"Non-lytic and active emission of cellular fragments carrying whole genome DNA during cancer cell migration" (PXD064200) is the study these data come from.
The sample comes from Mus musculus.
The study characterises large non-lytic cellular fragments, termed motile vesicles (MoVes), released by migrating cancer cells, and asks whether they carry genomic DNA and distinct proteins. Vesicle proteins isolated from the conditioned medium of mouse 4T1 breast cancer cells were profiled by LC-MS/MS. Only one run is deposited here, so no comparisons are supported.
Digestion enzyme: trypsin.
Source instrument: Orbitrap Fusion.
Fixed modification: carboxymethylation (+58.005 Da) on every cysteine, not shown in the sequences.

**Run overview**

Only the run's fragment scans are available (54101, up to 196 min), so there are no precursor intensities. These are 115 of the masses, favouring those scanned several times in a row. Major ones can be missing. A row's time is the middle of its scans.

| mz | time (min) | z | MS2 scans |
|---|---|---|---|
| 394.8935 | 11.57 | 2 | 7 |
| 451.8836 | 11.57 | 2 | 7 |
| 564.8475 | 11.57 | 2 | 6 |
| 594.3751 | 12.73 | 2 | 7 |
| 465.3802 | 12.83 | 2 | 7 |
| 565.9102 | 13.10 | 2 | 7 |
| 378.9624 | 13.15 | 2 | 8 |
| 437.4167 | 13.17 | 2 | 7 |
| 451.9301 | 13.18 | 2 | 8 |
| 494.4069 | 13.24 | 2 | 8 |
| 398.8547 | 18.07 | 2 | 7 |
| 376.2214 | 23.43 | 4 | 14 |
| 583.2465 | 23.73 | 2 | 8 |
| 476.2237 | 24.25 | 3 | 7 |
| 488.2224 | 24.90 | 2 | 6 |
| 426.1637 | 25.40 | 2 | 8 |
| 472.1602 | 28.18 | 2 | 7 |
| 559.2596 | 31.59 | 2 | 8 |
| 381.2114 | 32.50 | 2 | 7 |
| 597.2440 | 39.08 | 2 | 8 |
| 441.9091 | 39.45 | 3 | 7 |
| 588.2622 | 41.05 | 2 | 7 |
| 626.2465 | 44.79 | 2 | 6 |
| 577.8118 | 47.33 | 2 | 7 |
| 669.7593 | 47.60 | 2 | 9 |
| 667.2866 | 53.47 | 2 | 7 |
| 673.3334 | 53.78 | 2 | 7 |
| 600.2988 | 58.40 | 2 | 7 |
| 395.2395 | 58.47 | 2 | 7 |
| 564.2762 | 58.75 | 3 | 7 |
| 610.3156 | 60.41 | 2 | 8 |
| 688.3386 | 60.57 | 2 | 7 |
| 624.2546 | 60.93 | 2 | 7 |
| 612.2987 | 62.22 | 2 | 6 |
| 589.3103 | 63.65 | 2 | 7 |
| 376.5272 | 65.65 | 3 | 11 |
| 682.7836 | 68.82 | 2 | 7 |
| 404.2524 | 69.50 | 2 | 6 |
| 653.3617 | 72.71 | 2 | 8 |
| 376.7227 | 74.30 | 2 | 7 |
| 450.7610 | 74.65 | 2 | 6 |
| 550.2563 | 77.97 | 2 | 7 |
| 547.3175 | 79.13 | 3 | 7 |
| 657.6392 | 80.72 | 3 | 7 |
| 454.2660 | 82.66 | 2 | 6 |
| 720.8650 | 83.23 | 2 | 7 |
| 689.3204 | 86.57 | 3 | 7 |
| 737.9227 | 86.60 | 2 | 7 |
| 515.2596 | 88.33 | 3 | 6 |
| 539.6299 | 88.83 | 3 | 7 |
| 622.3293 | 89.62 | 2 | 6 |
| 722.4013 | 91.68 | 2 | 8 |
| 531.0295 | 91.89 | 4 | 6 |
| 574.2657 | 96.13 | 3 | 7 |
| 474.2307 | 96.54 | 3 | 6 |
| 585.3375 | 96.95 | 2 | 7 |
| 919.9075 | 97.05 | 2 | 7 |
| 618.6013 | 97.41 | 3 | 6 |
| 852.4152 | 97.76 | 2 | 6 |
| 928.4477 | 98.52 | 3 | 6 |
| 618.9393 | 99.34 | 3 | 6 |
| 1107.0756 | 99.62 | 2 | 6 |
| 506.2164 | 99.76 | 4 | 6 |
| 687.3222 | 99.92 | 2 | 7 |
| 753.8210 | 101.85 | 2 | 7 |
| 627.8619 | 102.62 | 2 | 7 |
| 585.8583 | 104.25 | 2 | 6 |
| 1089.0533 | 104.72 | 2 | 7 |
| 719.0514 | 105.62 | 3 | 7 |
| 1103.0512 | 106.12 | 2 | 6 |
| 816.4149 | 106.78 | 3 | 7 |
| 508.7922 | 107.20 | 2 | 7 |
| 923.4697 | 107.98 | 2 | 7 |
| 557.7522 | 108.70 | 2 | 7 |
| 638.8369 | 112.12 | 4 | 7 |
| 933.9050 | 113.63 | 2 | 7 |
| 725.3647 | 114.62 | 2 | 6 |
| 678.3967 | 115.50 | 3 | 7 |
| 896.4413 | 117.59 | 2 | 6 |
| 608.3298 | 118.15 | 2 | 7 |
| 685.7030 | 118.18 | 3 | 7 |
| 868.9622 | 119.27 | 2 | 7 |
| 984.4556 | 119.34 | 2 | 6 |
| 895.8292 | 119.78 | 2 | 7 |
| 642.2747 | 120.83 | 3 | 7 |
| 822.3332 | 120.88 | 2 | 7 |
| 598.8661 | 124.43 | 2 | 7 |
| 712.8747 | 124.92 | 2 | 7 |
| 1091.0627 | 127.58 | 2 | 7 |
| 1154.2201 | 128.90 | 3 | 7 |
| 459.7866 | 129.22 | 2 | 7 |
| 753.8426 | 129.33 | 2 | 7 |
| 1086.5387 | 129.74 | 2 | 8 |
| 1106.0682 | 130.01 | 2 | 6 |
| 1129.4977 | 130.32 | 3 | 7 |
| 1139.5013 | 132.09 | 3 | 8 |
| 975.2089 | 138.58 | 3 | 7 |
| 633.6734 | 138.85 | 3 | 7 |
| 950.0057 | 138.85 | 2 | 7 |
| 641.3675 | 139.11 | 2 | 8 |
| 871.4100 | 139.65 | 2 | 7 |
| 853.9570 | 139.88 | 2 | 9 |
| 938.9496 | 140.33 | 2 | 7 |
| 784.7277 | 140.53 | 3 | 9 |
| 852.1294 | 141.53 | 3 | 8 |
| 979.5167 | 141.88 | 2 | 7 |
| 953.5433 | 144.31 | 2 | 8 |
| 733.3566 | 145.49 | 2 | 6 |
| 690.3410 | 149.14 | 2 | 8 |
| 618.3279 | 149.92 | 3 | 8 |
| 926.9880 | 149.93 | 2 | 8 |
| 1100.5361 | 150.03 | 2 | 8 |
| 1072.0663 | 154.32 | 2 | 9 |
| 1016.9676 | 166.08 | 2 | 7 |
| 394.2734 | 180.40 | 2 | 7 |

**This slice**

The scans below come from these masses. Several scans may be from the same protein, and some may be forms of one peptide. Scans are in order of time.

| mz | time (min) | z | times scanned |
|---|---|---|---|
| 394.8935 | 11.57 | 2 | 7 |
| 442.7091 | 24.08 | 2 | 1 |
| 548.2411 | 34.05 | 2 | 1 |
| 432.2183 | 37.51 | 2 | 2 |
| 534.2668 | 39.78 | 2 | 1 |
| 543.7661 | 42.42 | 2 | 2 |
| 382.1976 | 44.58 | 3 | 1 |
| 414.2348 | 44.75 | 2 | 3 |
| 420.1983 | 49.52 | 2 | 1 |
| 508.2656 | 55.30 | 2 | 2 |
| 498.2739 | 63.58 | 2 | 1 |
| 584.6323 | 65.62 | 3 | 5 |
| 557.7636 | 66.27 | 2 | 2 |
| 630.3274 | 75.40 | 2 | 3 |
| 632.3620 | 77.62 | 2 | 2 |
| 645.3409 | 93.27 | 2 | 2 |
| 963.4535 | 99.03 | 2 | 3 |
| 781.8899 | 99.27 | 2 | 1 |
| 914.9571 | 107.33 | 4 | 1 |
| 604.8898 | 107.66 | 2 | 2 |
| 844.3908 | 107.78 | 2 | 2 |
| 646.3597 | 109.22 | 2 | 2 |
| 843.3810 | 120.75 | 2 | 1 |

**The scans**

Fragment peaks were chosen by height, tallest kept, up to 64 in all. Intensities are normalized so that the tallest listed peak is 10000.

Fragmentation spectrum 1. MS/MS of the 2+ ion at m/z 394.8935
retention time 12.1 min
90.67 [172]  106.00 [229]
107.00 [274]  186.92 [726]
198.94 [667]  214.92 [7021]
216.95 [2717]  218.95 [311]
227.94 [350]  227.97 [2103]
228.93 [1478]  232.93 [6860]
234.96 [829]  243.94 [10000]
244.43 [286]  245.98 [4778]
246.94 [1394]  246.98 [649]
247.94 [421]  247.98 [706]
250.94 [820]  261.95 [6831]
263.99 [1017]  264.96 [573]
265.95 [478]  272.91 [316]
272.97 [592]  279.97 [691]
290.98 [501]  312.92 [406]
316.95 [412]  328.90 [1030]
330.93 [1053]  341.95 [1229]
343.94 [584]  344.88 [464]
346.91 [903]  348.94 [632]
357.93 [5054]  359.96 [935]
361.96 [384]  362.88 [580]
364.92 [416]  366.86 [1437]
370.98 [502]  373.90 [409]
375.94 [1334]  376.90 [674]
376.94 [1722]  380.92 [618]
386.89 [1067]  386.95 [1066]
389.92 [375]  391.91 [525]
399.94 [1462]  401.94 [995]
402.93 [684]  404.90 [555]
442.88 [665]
Peak annotations: -
Peptide call: unidentified

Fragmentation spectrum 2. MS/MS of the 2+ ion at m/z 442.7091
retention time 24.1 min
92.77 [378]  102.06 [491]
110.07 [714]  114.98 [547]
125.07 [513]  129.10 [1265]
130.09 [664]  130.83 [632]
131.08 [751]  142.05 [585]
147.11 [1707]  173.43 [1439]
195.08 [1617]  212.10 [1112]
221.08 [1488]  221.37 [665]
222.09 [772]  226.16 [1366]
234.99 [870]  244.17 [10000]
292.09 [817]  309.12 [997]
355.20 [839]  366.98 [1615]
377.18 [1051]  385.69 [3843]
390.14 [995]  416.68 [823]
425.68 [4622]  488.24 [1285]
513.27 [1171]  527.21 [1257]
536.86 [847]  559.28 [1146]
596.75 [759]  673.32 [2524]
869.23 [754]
Peak annotations: 102.06 [immonium E]; 129.10 [y1-H2O]; 130.09 [y1-NH3]; 147.11 [y1]; 195.08 [b2-NH3]; 212.10 [b2]; 226.16 [y2-H2O]; 244.17 [y2]; 309.12 [b3-NH3]; 355.20 [y3-H2O]; 377.18 [y7-NH3 2+]; 385.69 [y7 2+]; 488.24 [y4]; 527.21 [PNAS(fo)E internal]; 559.28 [y5]; 673.32 [y6]
Peptide call: NPNAS(fo)EPK
Chance of being right: 90%
Next best: none found
Source protein: Sodium/potassium-transporting ATPase subunit alpha-1 (Atp1a1, Q8VDN2)

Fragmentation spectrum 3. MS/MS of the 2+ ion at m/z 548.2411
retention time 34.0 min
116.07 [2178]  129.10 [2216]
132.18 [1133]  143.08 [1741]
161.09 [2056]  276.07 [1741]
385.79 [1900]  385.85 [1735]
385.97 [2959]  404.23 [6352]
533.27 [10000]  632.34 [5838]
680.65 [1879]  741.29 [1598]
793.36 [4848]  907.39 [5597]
Peak annotations: 161.09 [a2]; 276.07 [NC internal]; 404.23 [y4]; 533.27 [y5]; 632.34 [y6]; 793.36 [y7]; 907.39 [y8]
Peptide call: STNCVEGTAR
Chance of being right: 99%
Next best: none found
Source protein: Sodium/potassium-transporting ATPase subunit alpha-1 (Atp1a1, Q8VDN2) (or a close relative)

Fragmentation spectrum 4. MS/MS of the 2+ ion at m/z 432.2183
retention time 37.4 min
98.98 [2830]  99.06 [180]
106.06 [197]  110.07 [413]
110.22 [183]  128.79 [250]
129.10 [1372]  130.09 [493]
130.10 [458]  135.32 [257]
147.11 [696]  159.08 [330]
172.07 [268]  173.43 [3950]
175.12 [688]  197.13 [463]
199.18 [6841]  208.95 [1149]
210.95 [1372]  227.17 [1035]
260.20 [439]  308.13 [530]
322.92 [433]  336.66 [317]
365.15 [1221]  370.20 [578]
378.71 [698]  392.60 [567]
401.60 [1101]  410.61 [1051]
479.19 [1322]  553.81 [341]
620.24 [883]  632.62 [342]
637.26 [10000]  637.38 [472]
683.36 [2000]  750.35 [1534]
Peak annotations: 129.10 [y1-H2O]; 130.09 [y1-NH3]; 147.11 [y1]; 159.08 [SA internal]; 172.07 [NG internal]; 199.18 [a2]; 227.17 [b2]; 308.13 [y2]; 365.15 [y3]; 479.19 [y4]; 620.24 [y6-NH3]; 637.26 [y6]; 750.35 [y7]
Peptide call: IISANGCK
Chance of being right: 99%
Next best: none found
Source protein: Sodium/potassium-transporting ATPase subunit alpha-1 (Atp1a1, Q8VDN2)

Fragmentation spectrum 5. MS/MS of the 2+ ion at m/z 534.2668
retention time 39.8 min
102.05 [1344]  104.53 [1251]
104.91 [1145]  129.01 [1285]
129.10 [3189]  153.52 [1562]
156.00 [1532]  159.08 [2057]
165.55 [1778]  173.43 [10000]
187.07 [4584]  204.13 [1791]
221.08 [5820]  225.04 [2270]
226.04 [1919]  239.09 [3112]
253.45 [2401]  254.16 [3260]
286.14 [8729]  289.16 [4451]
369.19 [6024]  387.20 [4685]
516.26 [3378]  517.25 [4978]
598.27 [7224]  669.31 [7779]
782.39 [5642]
Peak annotations: -
Peptide call: no peptide assigned

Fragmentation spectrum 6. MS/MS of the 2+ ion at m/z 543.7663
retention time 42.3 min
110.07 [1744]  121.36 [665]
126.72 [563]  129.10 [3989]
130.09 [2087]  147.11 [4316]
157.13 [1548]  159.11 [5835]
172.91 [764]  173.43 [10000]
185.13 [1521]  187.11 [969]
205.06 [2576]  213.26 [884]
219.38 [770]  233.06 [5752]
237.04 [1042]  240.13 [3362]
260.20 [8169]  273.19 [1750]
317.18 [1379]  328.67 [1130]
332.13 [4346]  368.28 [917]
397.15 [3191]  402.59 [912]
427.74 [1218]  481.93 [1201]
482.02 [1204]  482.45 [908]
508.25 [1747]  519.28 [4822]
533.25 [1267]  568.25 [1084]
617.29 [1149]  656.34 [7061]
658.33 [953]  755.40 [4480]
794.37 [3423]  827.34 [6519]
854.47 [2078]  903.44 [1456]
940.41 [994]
Peak annotations: 110.07 [immonium H]; 129.10 [y1-H2O]; 130.09 [y1-NH3]; 147.11 [y1]; 205.06 [a2]; 233.06 [b2]; 260.20 [y2]; 328.67 [y6 2+]; 332.13 [b3]; 397.15 [HGSD internal]; 427.74 [y8 2+]; 508.25 [y9 2+]; 519.28 [y5]; 568.25 [b5]; 656.34 [y6]; 755.40 [y7]; 827.34 [b8]; 854.47 [y8]; 940.41 [b9]
Peptide call: ACVVHGSDLK
Chance of being right: 99%
Next best: none found
Source protein: Sodium/potassium-transporting ATPase subunit alpha-1 (Atp1a1, Q8VDN2) (or a close relative)

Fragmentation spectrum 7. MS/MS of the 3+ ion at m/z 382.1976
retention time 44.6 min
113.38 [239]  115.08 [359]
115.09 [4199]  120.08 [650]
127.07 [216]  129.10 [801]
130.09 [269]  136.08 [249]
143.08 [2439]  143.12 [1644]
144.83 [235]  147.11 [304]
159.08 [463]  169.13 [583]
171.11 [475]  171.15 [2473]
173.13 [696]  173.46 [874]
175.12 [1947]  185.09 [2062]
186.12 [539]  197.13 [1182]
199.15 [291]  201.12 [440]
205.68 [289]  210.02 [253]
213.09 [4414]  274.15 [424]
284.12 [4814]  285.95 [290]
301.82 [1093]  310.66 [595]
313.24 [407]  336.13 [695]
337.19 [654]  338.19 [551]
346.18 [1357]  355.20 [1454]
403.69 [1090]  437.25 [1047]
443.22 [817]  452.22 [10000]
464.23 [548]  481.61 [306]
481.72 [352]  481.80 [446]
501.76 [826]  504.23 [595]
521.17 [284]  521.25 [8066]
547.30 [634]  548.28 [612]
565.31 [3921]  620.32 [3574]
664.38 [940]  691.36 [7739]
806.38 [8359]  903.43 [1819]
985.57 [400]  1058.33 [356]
Peak annotations: 115.09 [a2]; 143.08 [b2]; 143.12 [AV-CO internal]; 169.13 [VP-CO internal]; 171.11 [AV internal]; 175.12 [y1]; 185.09 [PD-CO internal]; 186.12 [GK internal]; 197.13 [VP internal]; 213.09 [PD internal]; 284.12 [PDA internal]; 301.82 [y8 3+]; 310.66 [y5 2+]; 336.13 [y2]; 346.18 [y6 2+]; 403.69 [y7 2+]; 443.22 [y8-H2O 2+]; 452.22 [y8 2+]; 464.23 [y3]; 501.76 [y9 2+]; 521.25 [y4]; 620.32 [y5]; 691.36 [y6]; 806.38 [y7]; 903.43 [y8]
Peptide call: AAVPDAVGKCR
Chance of being right: 99%
Next best: none found
Source protein: Sodium/potassium-transporting ATPase subunit alpha-1 (Atp1a1, Q8VDN2) (or a close relative)

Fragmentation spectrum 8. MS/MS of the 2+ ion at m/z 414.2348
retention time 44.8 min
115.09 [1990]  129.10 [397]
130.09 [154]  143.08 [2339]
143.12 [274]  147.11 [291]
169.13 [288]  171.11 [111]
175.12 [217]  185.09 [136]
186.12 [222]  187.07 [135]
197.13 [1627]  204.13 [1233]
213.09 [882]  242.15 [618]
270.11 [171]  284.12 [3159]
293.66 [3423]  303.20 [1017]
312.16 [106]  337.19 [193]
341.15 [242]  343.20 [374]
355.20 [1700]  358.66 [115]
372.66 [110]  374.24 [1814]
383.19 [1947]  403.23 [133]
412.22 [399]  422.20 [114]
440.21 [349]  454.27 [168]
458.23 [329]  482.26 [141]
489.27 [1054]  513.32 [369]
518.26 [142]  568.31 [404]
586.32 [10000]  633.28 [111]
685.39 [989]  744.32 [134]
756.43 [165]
Relative to scan 7, this peptide measures about 317.12 Da lighter. The peaks in common include that scan's b2. Shifted by that mass: that scan's y3 to 147.11 (y1 here), y4 to 204.13 (y2 here), y5 to 303.20 (y3 here), y6 to 374.24 (y4 here), y7 to 489.27 (y5 here).
Peak annotations: 115.09 [a2]; 129.10 [y1-H2O]; 130.09 [y1-NH3]; 143.08 [b2]; 143.12 [AV-CO internal]; 147.11 [y1]; 169.13 [VP-CO internal]; 171.11 [AV internal]; 185.09 [PD-CO internal]; 186.12 [y2-H2O]; 187.07 [DA internal]; 197.13 [VP internal]; 204.13 [y2]; 213.09 [PD internal]; 242.15 [b3]; 284.12 [PDA internal]; 293.66 [y6 2+]; 303.20 [y3]; 312.16 [VPD internal]; 343.20 [y7 2+]; 374.24 [y4]; 383.19 [AVPD internal]; 440.21 [PDAVG internal]; 489.27 [y5]; 568.31 [y6-H2O]; 586.32 [y6]; 685.39 [y7]; 756.43 [y8]
Peptide call: AAVPDAVGK
Chance of being right: 99%
Next best: none found
Source protein: Sodium/potassium-transporting ATPase subunit alpha-1 (Atp1a1, Q8VDN2) (or a close relative)

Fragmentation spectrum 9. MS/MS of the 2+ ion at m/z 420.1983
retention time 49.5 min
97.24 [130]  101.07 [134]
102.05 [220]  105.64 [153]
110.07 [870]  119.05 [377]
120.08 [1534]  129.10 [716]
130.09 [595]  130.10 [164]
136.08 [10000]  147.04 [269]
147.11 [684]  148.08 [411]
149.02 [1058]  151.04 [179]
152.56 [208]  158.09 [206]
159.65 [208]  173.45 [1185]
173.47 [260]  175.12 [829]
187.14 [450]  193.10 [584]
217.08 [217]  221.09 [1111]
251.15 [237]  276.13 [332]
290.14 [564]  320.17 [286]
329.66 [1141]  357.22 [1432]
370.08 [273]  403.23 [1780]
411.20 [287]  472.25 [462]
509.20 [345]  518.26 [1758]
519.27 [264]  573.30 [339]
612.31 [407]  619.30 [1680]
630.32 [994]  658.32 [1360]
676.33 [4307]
Peak annotations: 136.08 [immonium Y]; 158.09 [y1-NH3]; 175.12 [y1]; 193.10 [a2]; 221.09 [b2]; 290.14 [y2]; 329.66 [y6-H2O 2+]; 403.23 [y3]; 411.20 [precursor-H2O 2+]; 518.26 [y4]; 619.30 [y5]; 658.32 [y6-H2O]; 676.33 [y6]
Peptide call: YGTDLS(fo)R
Chance of being right: 90%
Next best: none found
Source protein: Sodium/potassium-transporting ATPase subunit alpha-1 (Atp1a1, Q8VDN2)

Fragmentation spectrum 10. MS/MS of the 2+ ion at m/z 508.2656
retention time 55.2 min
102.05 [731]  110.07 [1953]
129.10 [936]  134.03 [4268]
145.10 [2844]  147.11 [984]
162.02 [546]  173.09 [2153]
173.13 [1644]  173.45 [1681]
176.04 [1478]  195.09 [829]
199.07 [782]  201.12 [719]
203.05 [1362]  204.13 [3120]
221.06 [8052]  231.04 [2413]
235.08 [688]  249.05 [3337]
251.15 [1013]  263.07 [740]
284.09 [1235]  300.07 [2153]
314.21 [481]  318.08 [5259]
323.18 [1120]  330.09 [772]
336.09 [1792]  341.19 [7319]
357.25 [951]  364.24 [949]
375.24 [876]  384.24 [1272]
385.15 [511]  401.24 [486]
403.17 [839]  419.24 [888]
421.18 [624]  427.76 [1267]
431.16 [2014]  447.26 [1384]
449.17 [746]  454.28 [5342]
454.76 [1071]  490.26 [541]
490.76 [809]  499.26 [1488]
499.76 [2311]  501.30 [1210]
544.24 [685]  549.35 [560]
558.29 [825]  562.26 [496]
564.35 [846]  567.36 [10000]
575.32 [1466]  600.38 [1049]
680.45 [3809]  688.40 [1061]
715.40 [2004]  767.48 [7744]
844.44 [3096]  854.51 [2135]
Peak annotations: 110.07 [immonium H]; 129.10 [y1-H2O]; 134.03 [a1]; 147.11 [y1]; 173.13 [SI-CO internal]; 195.09 [HG internal]; 201.12 [SI internal]; 204.13 [y2]; 221.06 [a2]; 231.04 [b2-H2O]; 249.05 [b2]; 251.15 [LH internal]; 314.21 [SIL internal]; 318.08 [b3-H2O]; 323.18 [y3-H2O]; 336.09 [b3]; 341.19 [y3]; 364.24 [LLH internal]; 375.24 [y7-H2O 2+]; 384.24 [y7 2+]; 401.24 [SSIL internal]; 419.24 [y8-NH3 2+]; 421.18 [a4]; 427.76 [y8 2+]; 431.16 [b4-H2O]; 449.17 [b4]; 454.28 [y4]; 499.26 [precursor-H2O 2+]; 544.24 [b5-H2O]; 562.26 [b5]; 567.36 [y5]; 680.45 [y6]; 767.48 [y7]; 854.51 [y8]
Peptide call: CSSILLHGK
Chance of being right: 99%
Next best: none found
Source protein: Sodium/potassium-transporting ATPase subunit alpha-1 (Atp1a1, Q8VDN2)
Another precursor seems to contribute: TAEDVGSPLK, charge 2, m/z 508.77; its peaks: 173.09 [b2]; 357.25 [y3]; 501.30 [y5]; 600.38 [y6]; 715.40 [y7]; 844.44 [y8]

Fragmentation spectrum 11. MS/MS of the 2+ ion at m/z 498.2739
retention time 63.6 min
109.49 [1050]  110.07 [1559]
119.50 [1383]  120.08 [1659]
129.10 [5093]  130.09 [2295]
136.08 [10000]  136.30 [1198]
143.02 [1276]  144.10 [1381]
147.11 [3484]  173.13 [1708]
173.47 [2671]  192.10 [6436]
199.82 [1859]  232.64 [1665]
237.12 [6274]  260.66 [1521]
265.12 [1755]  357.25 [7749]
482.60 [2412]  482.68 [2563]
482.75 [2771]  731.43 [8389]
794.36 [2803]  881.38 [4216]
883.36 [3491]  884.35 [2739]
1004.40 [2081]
Peak annotations: -
Peptide call: unknown

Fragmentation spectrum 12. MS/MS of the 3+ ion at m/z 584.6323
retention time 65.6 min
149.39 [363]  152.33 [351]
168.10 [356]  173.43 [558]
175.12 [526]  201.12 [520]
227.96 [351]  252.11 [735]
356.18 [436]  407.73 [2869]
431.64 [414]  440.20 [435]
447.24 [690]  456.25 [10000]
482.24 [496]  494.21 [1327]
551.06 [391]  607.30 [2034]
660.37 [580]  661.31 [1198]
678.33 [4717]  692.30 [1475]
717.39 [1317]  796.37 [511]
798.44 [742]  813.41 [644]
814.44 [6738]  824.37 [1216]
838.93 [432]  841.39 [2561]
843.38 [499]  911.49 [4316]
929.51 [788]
Peak annotations: 175.12 [y1]; 252.11 [b2]; 407.73 [y8 2+]; 447.24 [y9-H2O 2+]; 456.25 [y9 2+]; 494.21 [b5]; 607.30 [b6]; 660.37 [y6]; 661.31 [b7-NH3]; 678.33 [b7]; 717.39 [y7]; 814.44 [y8]; 824.37 [b8-NH3]; 841.39 [b8]; 911.49 [y9]
Peptide call: NHGANLAYPPGSTSPIR
Chance of being right: 99%
Next best: none found
Source protein: Basement membrane-specific heparan sulfate proteoglycan core protein (Hspg2, E9PZ16)

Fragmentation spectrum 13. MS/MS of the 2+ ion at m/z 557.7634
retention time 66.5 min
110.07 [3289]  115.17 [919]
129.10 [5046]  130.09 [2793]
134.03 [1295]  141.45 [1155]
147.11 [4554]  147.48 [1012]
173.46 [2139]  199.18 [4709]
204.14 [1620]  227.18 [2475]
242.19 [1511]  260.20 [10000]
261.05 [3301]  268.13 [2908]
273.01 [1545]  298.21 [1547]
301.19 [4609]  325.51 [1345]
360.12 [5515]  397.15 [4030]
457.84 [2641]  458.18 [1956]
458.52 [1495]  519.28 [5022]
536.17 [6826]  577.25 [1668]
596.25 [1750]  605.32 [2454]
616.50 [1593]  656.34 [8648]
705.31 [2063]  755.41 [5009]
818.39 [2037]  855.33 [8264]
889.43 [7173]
Against scan 6, the neutral mass is about 27.99 Da heavier. Recurring here: that scan's y1, y2, y5, y6 and y7. Shifted by that mass: that scan's b2 to 261.05, b3 to 360.12, b5 to 596.25, b8 to 855.33.
Peak annotations: 110.07 [immonium H]; 129.10 [y1-H2O]; 130.09 [y1-NH3]; 147.11 [y1]; 242.19 [y2-H2O]; 260.20 [y2]; 261.05 [b2]; 360.12 [b3]; 397.15 [HGSD internal]; 519.28 [y5]; 596.25 [b5]; 656.34 [y6]; 755.41 [y7]; 855.33 [b8]
Peptide call: (fo)-ACVVHGSDLK
Chance of being right: 90%
Next best: none found
Source protein: Sodium/potassium-transporting ATPase subunit alpha-1 (Atp1a1, Q8VDN2) (or a close relative)

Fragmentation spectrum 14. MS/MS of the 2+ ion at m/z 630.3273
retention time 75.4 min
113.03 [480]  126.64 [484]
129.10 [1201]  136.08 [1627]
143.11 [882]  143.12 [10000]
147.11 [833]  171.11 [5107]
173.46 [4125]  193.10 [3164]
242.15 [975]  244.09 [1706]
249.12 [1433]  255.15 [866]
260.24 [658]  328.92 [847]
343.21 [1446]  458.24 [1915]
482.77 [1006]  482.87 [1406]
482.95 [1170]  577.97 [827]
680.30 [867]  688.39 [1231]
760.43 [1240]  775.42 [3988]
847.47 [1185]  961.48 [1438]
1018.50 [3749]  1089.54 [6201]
Peak annotations: 129.10 [y1-H2O]; 143.12 [a2]; 147.11 [y1]; 171.11 [b2]; 242.15 [b3]; 244.09 [AGD internal]; 688.39 [y6]; 775.42 [y7]; 961.48 [y9]; 1018.50 [y10]; 1089.54 [y11]
Peptide call: AVAGDASES(fo)ALLK
Chance of being right: 80%
Next best: none found
Source protein: Sodium/potassium-transporting ATPase subunit alpha-1 (Atp1a1, Q8VDN2), if the peptide is right

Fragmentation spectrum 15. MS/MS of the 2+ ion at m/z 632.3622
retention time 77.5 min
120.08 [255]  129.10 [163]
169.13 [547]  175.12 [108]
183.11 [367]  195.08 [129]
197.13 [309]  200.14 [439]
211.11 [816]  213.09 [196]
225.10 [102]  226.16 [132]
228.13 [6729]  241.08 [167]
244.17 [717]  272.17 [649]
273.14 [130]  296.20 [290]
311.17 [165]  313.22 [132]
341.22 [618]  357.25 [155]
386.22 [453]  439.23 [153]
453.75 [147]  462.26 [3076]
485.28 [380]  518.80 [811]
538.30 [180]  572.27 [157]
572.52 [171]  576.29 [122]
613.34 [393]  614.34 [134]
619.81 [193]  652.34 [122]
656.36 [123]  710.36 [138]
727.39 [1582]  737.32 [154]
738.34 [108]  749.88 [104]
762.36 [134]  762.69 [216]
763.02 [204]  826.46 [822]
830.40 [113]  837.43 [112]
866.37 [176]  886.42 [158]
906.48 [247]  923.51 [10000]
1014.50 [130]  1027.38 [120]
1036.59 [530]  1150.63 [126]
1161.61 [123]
Peak annotations: 169.13 [PV-CO internal]; 175.12 [y1]; 197.13 [PV internal]; 200.14 [a2]; 211.11 [b2-NH3]; 228.13 [b2]; 272.17 [y2]; 311.17 [PVN internal]; 313.22 [a3]; 341.22 [b3]; 386.22 [y3]; 439.23 [PVNQ internal]; 453.75 [y8-NH3 2+]; 462.26 [y8 2+]; 485.28 [y4]; 518.80 [y9 2+]; 538.30 [PVNQV internal]; 613.34 [y5]; 652.34 [PVNQVN internal]; 710.36 [y6-NH3]; 727.39 [y6]; 826.46 [y7]; 906.48 [y8-NH3]; 923.51 [y8]; 1036.59 [y9]; 1150.63 [y10]
Peptide call: LNIPVNQVNPR
Chance of being right: 99%
Next best: none found
Source protein: Sodium/potassium-transporting ATPase subunit alpha-1 (Atp1a1, Q8VDN2)

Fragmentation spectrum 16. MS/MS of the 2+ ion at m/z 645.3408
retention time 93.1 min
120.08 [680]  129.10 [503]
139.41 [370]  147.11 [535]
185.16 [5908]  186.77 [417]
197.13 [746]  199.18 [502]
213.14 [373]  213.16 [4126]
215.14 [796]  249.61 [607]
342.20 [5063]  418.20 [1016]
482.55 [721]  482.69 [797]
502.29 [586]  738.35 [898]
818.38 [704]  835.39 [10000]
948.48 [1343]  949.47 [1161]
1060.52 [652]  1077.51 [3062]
Peak annotations: 120.08 [immonium F]; 129.10 [y1-H2O]; 147.11 [y1]; 185.16 [a2]; 213.16 [b2]; 342.20 [b3]; 418.20 [y7 2+]; 738.35 [y6]; 835.39 [y7]; 948.48 [y8]; 1077.51 [y9]
Peptide call: IVEIPFNS(fo)TNK
Chance of being right: 60%
Next best: IVEIPFNST(fo)NK, 25%
The peaks do not settle the modification site.
Source protein: Sodium/potassium-transporting ATPase subunit alpha-1 (Atp1a1, Q8VDN2)

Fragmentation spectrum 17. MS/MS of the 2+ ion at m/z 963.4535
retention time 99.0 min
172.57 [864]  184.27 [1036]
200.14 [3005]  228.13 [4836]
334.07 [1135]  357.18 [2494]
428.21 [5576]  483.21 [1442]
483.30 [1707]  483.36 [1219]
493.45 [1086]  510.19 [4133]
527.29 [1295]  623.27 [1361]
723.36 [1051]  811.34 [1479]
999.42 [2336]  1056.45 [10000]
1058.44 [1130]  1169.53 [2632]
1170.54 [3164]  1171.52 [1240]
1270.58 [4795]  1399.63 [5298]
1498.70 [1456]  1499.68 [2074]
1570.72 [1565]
Peak annotations: 200.14 [a2]; 228.13 [b2]; 357.18 [b3]; 428.21 [b4]; 510.19 [y4]; 623.27 [y5]; 811.34 [y7]; 999.42 [y9]; 1056.45 [y10]; 1169.53 [y11]; 1170.54 [y11 isotope]; 1270.58 [y12]; 1399.63 [y13]; 1498.70 [y14]
Peptide call: NLEAVETLGSTSTICSDK
Chance of being right: 99%
Next best: none found
Source protein: Sodium/potassium-transporting ATPase subunit alpha-1 (Atp1a1, Q8VDN2) (or a close relative)

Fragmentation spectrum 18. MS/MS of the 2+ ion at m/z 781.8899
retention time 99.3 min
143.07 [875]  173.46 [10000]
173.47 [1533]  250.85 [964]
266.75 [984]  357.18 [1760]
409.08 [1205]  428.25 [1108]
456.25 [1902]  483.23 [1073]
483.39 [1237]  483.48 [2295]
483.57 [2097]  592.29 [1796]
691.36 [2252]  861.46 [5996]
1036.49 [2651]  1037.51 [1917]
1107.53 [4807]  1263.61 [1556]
Peak annotations: -
Peptide call: no reliable match

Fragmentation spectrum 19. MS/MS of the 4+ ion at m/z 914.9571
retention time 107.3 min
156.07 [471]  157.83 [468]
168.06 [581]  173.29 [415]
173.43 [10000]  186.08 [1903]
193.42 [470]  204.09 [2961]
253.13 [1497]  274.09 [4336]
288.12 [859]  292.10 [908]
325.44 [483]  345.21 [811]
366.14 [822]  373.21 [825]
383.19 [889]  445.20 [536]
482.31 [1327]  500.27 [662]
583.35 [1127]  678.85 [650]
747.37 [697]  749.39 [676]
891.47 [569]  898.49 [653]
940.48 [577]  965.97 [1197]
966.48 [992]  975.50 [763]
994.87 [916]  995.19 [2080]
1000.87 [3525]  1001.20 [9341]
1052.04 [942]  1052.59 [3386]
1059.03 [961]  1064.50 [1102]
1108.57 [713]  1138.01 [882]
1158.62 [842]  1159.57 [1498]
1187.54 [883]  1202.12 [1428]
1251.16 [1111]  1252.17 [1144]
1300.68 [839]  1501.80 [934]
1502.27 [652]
Peak annotations: -
Peptide call: no peptide assigned

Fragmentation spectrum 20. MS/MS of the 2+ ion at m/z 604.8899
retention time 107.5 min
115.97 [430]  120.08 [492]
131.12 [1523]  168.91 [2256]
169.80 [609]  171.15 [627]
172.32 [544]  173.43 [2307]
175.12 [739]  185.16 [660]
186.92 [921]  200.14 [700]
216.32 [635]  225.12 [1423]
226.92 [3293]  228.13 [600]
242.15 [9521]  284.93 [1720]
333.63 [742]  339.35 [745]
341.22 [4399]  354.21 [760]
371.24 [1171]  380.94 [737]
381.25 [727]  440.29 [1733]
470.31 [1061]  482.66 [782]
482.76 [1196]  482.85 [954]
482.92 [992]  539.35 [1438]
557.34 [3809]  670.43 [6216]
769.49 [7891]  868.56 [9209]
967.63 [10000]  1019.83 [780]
Peak annotations: 175.12 [y1]; 200.14 [QV-CO internal]; 225.12 [b2-NH3]; 228.13 [QV internal]; 242.15 [b2]; 341.22 [b3]; 354.21 [y3-NH3]; 371.24 [y3]; 440.29 [b4]; 470.31 [y4]; 557.34 [y5]; 670.43 [y6]; 769.49 [y7]; 868.56 [y8]; 967.63 [y9]
Peptide call: IQVVVLSVPVR
Chance of being right: 99%
Next best: none found
Source protein: Basement membrane-specific heparan sulfate proteoglycan core protein (Hspg2, B1B0C7)

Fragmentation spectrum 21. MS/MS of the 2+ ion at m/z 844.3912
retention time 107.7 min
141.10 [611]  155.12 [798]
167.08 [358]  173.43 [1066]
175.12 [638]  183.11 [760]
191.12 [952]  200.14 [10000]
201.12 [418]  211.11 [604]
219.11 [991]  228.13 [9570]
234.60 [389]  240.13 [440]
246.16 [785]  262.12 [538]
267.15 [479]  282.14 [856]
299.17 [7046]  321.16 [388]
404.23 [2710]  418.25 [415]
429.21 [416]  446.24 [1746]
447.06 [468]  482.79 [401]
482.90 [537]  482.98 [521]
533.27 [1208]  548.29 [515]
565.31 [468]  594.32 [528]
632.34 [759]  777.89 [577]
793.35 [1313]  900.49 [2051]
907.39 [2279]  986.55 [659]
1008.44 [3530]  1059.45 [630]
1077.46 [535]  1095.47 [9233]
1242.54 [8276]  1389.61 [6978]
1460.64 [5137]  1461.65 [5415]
Against scan 3, the neutral mass is about 592.30 Da heavier. Shared peaks include scan 3's y4, y5, y6, y7 and y8.
Peak annotations: 175.12 [y1]; 191.12 [AF-CO internal]; 200.14 [a2]; 211.11 [b2-NH3]; 219.11 [AF internal]; 228.13 [b2]; 246.16 [y2]; 282.14 [b3-NH3]; 299.17 [b3]; 404.23 [y4]; 429.21 [b4-NH3]; 446.24 [b4]; 533.27 [y5]; 632.34 [y6]; 793.35 [y7]; 907.39 [y8]; 1008.44 [y9]; 1077.46 [y10-H2O]; 1095.47 [y10]; 1242.54 [y11]; 1389.61 [y12]; 1460.64 [y13]; 1461.65 [y13 isotope]
Peptide call: NIAFFSTNCVEGTAR
Chance of being right: 99%
Next best: none found
Source protein: Sodium/potassium-transporting ATPase subunit alpha-1 (Atp1a1, Q8VDN2)

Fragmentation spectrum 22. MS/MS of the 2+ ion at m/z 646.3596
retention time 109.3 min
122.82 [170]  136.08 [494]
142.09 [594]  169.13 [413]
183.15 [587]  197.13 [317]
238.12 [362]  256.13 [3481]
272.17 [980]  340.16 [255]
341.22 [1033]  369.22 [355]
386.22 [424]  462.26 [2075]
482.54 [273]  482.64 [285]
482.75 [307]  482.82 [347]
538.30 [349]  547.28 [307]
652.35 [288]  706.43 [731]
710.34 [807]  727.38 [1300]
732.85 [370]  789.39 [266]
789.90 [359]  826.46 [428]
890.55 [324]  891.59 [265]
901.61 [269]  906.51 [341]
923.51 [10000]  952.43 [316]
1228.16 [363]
Relative to scan 15, this peptide measures about 27.99 Da heavier. The peaks in common include scan 15's y2, y3, y6, y7, y8 and y8 2+. Shifted by that mass: that scan's b2 to 256.13, b3 to 369.22.
Peak annotations: 142.09 [b1]; 169.13 [PV-CO internal]; 197.13 [PV internal]; 238.12 [b2-H2O]; 256.13 [b2]; 272.17 [y2]; 341.22 [a3]; 369.22 [b3]; 386.22 [y3]; 462.26 [y8 2+]; 538.30 [PVNQV internal]; 652.35 [PVNQVN internal]; 727.38 [y6]; 826.46 [y7]; 906.51 [b8]; 923.51 [y8]
Peptide call: (fo)-LNIPVNQVNPR
Chance of being right: 85%
Next best: none found
Source protein: Sodium/potassium-transporting ATPase subunit alpha-1 (Atp1a1, Q8VDN2)

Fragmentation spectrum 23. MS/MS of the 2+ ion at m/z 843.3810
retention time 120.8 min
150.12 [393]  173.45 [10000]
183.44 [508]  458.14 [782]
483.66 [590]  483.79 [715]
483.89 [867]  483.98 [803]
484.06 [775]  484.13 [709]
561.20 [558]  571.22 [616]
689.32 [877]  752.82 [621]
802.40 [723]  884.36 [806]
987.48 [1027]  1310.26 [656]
Peak annotations: 458.14 [b4]; 571.22 [b5]; 689.32 [y6]; 802.40 [y7]; 884.36 [b8]; 987.48 [y9]
Peptide call: (pyro)-QCANLQNAIADAEQR
Chance of being right: 90%
Next best: none found
Source protein: Keratin, type II cytoskeletal 5 (KRT5, P13647, Homo sapiens) (or a close relative), a common contaminant

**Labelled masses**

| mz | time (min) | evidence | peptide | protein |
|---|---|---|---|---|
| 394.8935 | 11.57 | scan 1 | not assigned | - |
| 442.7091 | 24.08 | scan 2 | NPNAS(fo)EPK | Atp1a1 |
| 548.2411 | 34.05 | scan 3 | STNCVEGTAR | Atp1a1 (or a close relative) |
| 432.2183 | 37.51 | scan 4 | IISANGCK | Atp1a1 |
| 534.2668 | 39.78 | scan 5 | not assigned | - |
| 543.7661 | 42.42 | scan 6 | ACVVHGSDLK | Atp1a1 (or a close relative) |
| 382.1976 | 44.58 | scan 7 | AAVPDAVGKCR | Atp1a1 (or a close relative) |
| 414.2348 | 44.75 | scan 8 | AAVPDAVGK | Atp1a1 (or a close relative) |
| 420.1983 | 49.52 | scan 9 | YGTDLS(fo)R | Atp1a1 |
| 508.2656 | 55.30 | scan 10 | CSSILLHGK | Atp1a1 |
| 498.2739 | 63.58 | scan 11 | not assigned | - |
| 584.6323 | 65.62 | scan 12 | NHGANLAYPPGSTSPIR | Hspg2 |
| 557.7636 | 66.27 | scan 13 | (fo)-ACVVHGSDLK | Atp1a1 (or a close relative) |
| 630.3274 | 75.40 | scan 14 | AVAGDASES(fo)ALLK (uncertain) | Atp1a1, if the peptide is right |
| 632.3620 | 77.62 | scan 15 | LNIPVNQVNPR | Atp1a1 |
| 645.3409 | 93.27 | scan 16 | IVEIPFNS(fo)TNK (site uncertain) | Atp1a1 |
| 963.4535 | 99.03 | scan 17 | NLEAVETLGSTSTICSDK | Atp1a1 (or a close relative) |
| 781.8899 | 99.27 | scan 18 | not assigned | - |
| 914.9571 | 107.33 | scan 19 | not assigned | - |
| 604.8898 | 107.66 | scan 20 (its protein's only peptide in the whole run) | IQVVVLSVPVR | Hspg2 (rests on one peptide) |
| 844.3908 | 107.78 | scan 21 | NIAFFSTNCVEGTAR | Atp1a1 |
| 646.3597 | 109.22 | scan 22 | (fo)-LNIPVNQVNPR | Atp1a1 |
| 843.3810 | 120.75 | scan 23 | (pyro)-QCANLQNAIADAEQR | KRT5 of Homo sapiens (or a close relative), a contaminant |

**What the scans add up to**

- Scans 2, 3, 4, 6, 7, 8, 9, 10, 13, 15, 16, 17, 21 and 22: 12 peptides of Sodium/potassium-transporting ATPase subunit alpha-1 (Atp1a1, Q8VDN2). These scans cover residues 55-61, 205-212, 241-255, 360-377, 477-487, 495-502, 518-526, 597-607, 648-658 and 662-671 of its 1023 residues. 5 of the peptides could also come from a close relative. Scan 14 may belong here too.